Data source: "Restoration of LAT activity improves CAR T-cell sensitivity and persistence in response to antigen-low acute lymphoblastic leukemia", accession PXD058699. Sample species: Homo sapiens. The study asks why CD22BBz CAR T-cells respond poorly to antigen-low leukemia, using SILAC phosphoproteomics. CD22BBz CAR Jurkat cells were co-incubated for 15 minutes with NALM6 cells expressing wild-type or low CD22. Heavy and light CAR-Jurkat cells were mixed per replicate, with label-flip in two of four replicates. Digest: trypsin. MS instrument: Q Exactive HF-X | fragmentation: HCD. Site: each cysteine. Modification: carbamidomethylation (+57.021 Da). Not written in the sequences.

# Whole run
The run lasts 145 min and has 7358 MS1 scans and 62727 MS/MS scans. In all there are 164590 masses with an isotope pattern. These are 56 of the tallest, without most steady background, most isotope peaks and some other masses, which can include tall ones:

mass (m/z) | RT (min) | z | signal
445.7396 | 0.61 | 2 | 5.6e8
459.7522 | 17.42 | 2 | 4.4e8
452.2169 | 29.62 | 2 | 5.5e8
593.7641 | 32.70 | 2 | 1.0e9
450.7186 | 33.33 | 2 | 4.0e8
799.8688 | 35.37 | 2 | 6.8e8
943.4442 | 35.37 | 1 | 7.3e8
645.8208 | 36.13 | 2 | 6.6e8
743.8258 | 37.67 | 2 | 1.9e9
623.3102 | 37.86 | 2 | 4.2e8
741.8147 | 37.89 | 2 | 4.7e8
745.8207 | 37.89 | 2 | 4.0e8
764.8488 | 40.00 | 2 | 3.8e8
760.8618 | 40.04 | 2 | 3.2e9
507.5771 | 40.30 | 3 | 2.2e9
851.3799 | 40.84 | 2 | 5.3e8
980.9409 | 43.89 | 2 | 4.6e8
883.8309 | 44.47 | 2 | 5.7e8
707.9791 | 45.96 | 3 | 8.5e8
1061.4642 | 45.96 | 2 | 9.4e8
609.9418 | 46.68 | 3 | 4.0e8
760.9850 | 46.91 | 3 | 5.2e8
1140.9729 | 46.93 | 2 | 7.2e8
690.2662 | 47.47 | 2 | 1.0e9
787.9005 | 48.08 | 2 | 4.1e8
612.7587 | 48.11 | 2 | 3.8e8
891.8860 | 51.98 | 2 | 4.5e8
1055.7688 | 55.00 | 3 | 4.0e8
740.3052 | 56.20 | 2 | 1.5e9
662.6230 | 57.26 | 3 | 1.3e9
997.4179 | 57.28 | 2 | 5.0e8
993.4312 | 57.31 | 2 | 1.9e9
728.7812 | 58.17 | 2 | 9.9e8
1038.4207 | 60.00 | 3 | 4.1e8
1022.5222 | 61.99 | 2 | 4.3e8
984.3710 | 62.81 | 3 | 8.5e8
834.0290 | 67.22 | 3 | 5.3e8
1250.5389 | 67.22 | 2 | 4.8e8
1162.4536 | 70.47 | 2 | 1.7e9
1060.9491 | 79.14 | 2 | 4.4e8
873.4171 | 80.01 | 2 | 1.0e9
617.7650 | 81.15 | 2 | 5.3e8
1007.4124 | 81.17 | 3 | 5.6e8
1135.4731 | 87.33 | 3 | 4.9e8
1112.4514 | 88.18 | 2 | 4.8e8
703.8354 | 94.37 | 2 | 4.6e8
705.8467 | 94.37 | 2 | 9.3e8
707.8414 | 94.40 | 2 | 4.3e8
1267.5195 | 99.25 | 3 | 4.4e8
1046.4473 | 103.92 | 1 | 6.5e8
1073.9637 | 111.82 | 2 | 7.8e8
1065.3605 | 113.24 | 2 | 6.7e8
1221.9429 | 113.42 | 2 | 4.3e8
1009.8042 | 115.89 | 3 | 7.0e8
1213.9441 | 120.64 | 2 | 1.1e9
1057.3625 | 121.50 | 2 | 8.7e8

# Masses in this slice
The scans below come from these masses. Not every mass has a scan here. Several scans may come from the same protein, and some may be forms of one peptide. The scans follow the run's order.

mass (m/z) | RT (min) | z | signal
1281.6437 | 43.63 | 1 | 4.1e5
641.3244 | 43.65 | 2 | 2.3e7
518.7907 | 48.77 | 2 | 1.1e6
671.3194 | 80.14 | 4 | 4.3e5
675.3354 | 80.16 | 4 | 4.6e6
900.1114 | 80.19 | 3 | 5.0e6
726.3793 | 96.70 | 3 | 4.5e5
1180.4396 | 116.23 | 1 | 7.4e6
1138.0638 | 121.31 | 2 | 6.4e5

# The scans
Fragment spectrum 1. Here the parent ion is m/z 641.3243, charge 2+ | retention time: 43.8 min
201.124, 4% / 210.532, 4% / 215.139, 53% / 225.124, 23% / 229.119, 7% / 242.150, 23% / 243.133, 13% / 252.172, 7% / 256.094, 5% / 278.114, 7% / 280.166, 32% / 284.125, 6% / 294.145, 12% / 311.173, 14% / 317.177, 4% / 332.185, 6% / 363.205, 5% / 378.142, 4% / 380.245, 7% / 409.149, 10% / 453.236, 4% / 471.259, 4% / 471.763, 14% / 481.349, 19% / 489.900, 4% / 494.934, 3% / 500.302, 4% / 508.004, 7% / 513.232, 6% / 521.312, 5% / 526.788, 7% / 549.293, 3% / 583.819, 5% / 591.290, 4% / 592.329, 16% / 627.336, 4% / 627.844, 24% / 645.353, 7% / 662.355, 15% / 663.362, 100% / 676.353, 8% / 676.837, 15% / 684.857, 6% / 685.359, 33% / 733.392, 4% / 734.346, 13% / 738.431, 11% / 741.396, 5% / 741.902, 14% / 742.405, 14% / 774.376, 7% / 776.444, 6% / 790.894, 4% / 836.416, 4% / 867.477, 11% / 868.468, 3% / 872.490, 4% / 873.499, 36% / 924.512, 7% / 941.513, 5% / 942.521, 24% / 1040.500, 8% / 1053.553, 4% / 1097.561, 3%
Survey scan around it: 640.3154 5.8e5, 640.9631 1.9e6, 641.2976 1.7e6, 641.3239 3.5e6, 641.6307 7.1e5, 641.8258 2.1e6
Sequence: LQS[Phospho]PLPGESAAK[Label:2H(4)]
Probability: 90%
Fragment assignments: y7 (663.362); y9 (873.499); y10-H3PO4 (942.521); b2-NH3 (225.124); b2 (242.150); p-H3PO4^2+ (592.329); y10-H3PO4^2+ (471.763); b3-H3PO4 (311.173); b3 (409.149); y10 (1040.500); y4 (380.245); y7-H2O (645.353); PGESAA internal (513.232); y8 (776.444); y7^2+ (332.185); PGE internal (284.125); b5-H3PO4 (521.312); S[Phospho]PL internal (378.142)

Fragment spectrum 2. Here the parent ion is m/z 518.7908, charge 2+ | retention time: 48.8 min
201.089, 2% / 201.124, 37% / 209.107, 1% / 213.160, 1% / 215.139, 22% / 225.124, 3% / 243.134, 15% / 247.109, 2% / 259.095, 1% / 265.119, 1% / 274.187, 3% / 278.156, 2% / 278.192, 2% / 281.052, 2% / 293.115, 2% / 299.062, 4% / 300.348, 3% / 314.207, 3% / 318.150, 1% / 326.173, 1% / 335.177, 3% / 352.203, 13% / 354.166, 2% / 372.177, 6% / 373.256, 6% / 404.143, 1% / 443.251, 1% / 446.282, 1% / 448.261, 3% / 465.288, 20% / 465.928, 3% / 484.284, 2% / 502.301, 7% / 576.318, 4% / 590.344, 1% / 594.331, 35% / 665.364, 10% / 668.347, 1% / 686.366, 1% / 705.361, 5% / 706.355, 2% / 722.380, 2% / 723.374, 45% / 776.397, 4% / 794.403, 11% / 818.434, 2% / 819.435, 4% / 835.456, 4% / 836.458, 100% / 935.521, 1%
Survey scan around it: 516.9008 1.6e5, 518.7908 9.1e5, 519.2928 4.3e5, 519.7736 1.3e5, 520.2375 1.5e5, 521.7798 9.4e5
Sequence: TVLEEIGNR[Label:13C(6)]
Probability: 99%
Fragment assignments: y7 (836.458); y6 (723.374); b2 (201.124); y5 (594.331); LE-CO internal (215.139); y4 (465.288); LE internal (243.134); y3 (352.203); LEE internal (372.177); y6-H2O (705.361); y5-H2O (576.318); y7-NH3 (819.435); b3 (314.207); LE-H2O internal (225.124); y3-NH3 (335.177); y4-NH3 (448.261); LEE-H2O internal (354.166); y2-NH3 (278.156); VL internal (213.160); y8 (935.521); b4 (443.251); EE internal (259.095)

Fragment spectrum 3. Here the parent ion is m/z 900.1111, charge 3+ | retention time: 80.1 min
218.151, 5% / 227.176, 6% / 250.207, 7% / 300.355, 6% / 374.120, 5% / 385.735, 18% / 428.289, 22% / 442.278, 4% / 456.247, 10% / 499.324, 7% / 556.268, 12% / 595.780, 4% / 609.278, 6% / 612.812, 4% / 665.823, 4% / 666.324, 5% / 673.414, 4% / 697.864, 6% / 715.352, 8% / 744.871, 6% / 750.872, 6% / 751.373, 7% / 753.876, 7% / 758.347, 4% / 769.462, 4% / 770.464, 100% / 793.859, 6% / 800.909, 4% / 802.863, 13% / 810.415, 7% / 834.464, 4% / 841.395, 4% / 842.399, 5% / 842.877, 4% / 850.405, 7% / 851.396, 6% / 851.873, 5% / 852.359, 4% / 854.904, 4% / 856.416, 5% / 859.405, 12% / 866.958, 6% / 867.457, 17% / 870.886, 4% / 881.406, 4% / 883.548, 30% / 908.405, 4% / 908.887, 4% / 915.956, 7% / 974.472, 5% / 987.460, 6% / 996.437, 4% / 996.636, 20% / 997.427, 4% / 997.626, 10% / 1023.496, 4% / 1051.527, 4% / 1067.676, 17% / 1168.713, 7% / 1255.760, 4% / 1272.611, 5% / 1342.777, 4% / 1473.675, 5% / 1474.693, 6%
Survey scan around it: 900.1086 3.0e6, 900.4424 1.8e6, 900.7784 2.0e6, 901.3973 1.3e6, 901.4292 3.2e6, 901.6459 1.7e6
Sequence: APS[Phospho]R[Label:13C(6)]K[Label:2H(4)]DSLES[Phospho]DSSTAIIPHELIR[Label:13C(6)]
Probability: 30%
Lower-ranked matches: APSR[Label:13C(6)]K[Label:2H(4)]DS[Phospho]LES[Phospho]DSSTAIIPHELIR[Label:13C(6)] (confidence 25%); APS[Phospho]R[Label:13C(6)]K[Label:2H(4)]DS[Phospho]LESDSSTAIIPHELIR[Label:13C(6)] (confidence 20%)
Fragment assignments (first sequence): y6 (770.464); y7 (883.548); y8 (996.636); y6^2+ (385.735); p-H3PO4^3+ (867.457); y9 (1067.676); b15-H3PO4^2+ (802.863); b16-H3PO4^2+ (859.405); b17-H3PO4^2+ (915.956); y10 (1168.713); II internal (227.176); y5 (673.414); b16^2+ (908.405); y11 (1255.760); y7^2+ (442.278); y12 (1342.777)

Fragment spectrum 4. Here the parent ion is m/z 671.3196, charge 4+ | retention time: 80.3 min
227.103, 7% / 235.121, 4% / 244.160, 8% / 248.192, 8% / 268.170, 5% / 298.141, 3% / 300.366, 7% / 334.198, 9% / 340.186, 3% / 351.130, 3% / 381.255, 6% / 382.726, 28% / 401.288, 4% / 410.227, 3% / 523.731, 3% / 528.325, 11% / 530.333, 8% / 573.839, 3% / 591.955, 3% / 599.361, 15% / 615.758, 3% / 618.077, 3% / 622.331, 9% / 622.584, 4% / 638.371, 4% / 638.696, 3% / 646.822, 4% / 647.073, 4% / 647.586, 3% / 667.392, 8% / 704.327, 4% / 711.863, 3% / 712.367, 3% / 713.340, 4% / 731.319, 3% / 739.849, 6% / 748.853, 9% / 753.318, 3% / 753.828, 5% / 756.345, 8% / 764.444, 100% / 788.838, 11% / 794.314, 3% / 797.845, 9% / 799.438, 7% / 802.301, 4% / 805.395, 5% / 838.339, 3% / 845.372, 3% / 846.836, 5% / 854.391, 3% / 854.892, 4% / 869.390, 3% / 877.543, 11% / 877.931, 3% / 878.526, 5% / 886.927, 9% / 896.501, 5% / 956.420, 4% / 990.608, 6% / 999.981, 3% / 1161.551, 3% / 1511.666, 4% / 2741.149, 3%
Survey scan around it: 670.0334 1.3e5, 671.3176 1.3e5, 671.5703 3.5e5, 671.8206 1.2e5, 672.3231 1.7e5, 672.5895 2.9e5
Sequence: APSRKDSLESDS[Phospho]S[Phospho]TAIIPHELIR
Probability: 35%
Lower-ranked matches: APSRKDSLESDSS[Phospho]T[Phospho]AIIPHELIR (confidence 5%); APSRKDSLESDS[Phospho]ST[Phospho]AIIPHELIR (confidence 5%); APS[Phospho]RKDS[Phospho]LESDSSTAIIPHELIR (confidence 5%)
Fragment assignments (first sequence): y6 (764.444); y6^2+ (382.726); b15-H3PO4^2+ (797.845); y5^2+ (334.198); y12^2+ (748.853); y4 (530.333); y5 (667.392); y12-H2O^2+ (739.849); y8 (990.608); b15^2+ (846.836); p-H3PO4^4+ isotope (647.073); b14-H2O^2+ (802.301); p-H3PO4^4+ (646.822); b16-H3PO4^2+ isotope (854.892); y3 (401.288); PH internal (235.121); b16-H3PO4^2+ (854.391)

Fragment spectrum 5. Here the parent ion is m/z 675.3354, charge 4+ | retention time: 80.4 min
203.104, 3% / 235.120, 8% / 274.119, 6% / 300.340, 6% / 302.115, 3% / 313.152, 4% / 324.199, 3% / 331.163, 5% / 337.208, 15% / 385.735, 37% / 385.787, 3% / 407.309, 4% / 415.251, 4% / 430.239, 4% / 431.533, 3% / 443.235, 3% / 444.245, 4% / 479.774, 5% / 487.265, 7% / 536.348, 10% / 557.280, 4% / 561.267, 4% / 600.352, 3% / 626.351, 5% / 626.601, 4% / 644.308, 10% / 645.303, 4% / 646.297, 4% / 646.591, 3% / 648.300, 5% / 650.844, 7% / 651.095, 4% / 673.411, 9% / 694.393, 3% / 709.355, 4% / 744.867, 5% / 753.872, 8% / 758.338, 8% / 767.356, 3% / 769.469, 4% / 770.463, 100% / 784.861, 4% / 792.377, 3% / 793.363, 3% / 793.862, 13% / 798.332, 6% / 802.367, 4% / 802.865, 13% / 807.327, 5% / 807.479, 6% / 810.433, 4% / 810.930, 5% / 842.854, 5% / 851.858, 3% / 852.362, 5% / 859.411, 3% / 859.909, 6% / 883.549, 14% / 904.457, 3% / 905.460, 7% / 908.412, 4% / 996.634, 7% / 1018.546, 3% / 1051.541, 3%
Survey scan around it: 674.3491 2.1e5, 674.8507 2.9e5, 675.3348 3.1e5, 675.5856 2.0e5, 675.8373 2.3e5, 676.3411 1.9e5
Sequence: APS[Phospho]R[Label:13C(6)]K[Label:2H(4)]DSLES[Phospho]DSSTAIIPHELIR[Label:13C(6)]
Probability: 15%
Lower-ranked matches: APS[Phospho]R[Label:13C(6)]K[Label:2H(4)]DSLESDS[Phospho]STAIIPHELIR[Label:13C(6)] (confidence 15%); APS[Phospho]R[Label:13C(6)]K[Label:2H(4)]DSLESDSS[Phospho]TAIIPHELIR[Label:13C(6)] (confidence 10%); APS[Phospho]R[Label:13C(6)]K[Label:2H(4)]DS[Phospho]LESDSSTAIIPHELIR[Label:13C(6)] (confidence 10%)
Fragment assignments (first sequence): y6 (770.463); y6^2+ (385.735); y5^2+ (337.208); y7 (883.549); b15-H3PO4^2+ (802.865); y4 (536.348); y5 (673.411); PH internal (235.120); p-H3PO4^4+ (650.844); y8 (996.634); b16-H3PO4^2+ isotope (859.909); b14-H2O^2+ (807.327); b15^2+ isotope (852.362); b15-H2O^2+ (842.854); p-H3PO4^4+ isotope (651.095); b21^3+ (802.367); b16^2+ (908.412); y3 (407.309); b15^2+ (851.858); b14-H3PO4^2+ (767.356); b16-H3PO4^2+ (859.411); b6-H3PO4^2+ (324.199)

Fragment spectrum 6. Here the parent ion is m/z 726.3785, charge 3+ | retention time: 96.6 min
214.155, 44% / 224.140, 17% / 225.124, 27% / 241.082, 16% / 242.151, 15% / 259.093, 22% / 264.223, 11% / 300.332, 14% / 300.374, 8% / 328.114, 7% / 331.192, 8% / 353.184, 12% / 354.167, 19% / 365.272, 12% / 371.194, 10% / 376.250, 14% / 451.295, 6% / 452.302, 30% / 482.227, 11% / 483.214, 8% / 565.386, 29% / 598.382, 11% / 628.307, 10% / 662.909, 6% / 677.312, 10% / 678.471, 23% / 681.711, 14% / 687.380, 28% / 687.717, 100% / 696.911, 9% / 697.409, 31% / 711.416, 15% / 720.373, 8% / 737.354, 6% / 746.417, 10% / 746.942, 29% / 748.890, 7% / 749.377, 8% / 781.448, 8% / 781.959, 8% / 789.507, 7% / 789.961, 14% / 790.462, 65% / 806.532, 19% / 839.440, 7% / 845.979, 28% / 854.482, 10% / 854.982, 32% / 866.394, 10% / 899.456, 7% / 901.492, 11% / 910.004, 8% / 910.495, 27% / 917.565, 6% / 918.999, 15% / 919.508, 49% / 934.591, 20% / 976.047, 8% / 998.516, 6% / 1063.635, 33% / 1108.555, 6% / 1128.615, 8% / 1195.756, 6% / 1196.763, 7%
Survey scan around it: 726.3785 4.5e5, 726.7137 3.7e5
Sequence: QLEESVS[Phospho]EK[Label:2H(4)]EQQLLSTLK[Label:2H(4)]
Probability: 95%
Fragment assignments: y14-H3PO4^2+ (790.462); y16-H3PO4^2+ (919.508); a2 (214.155); y9 (1063.635); y15-H3PO4^2+ (854.982); y12-H3PO4^2+ (697.409); y4 (452.302); y5 (565.386); y13-H3PO4^2+ (746.942); b2-NH3 (225.124); y6 (678.471); EE internal (259.093); y8 (934.591); y7 (806.532); b3-NH3 (354.167); b2-H2O (224.140); EE-H2O internal (241.082); b2 (242.151); y3 (365.272); b3-H2O (353.184); y2 (264.223); b4-H2O (482.227); y10^2+ (598.382); b3 (371.194); y17-H3PO4^2+ (976.047); b4-NH3 (483.214); p-H2O^3+ (720.373); y10 isotope (1196.763); y7-NH3 (789.507); y8-NH3 (917.565); y10 (1195.756); y11^2+ (662.909)

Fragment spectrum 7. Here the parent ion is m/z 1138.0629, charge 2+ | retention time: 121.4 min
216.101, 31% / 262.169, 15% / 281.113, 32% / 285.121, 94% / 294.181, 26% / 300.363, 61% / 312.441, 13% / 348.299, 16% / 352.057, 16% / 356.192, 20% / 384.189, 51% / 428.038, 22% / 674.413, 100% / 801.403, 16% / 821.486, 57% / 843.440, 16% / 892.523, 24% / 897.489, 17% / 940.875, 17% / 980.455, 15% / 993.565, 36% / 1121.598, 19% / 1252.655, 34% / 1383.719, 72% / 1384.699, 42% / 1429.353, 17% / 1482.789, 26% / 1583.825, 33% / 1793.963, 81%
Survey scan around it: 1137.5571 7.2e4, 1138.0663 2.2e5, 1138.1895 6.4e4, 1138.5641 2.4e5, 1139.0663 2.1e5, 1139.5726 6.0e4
Sequence: SQS[Phospho]VPLTVMMQTAFPNALQK[Label:2H(4)]
Probability: 75%
Lower-ranked matches: S[Phospho]QSVPLTVMMQTAFPNALQK[Label:2H(4)] (confidence 20%)
Fragment assignments (first sequence): y6 (674.413); b3-H3PO4 (285.121); y16 (1793.963); y12 (1383.719); y7 (821.486); b4-H3PO4 (384.189); y9 (993.565); y11 (1252.655); y14 (1583.825); b2 (216.101); y13 (1482.789); y8 (892.523); y16^2+ (897.489); y2-NH3 (262.169)

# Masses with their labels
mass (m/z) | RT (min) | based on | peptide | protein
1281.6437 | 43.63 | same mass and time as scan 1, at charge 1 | LQS[Phospho]PLPGESAAK[Label:2H(4)] | RFX7
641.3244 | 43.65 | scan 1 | LQS[Phospho]PLPGESAAK[Label:2H(4)] | RFX7
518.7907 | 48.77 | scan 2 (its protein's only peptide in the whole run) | TVLEEIGNR[Label:13C(6)] | CCNB2 (rests on one peptide)
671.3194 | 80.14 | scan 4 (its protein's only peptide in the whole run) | APSRKDSLESDS[Phospho]S[Phospho]TAIIPHELIR (only a guess) | SUFU, if the peptide is right (rests on one peptide)
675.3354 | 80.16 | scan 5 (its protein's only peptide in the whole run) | APS[Phospho]R[Label:13C(6)]K[Label:2H(4)]DSLES[Phospho]DSSTAIIPHELIR[Label:13C(6)] (only a guess) | SUFU, if the peptide is right (rests on one peptide)
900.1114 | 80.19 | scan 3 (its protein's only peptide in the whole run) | APS[Phospho]R[Label:13C(6)]K[Label:2H(4)]DSLES[Phospho]DSSTAIIPHELIR[Label:13C(6)] (only a guess) | SUFU, if the peptide is right (rests on one peptide)
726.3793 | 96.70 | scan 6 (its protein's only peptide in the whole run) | QLEESVS[Phospho]EK[Label:2H(4)]EQQLLSTLK[Label:2H(4)] | KIF4A (rests on one peptide)
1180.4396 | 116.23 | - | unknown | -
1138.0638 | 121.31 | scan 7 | SQS[Phospho]VPLTVMMQTAFPNALQK[Label:2H(4)] (site uncertain) | RFX7

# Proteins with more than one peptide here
- Scans 1 and 7: 2 peptides of DNA-binding protein RFX7 (RFX7, Q2KHR2). These scans cover residues 320-331 and 1223-1242 of its 1460 residues.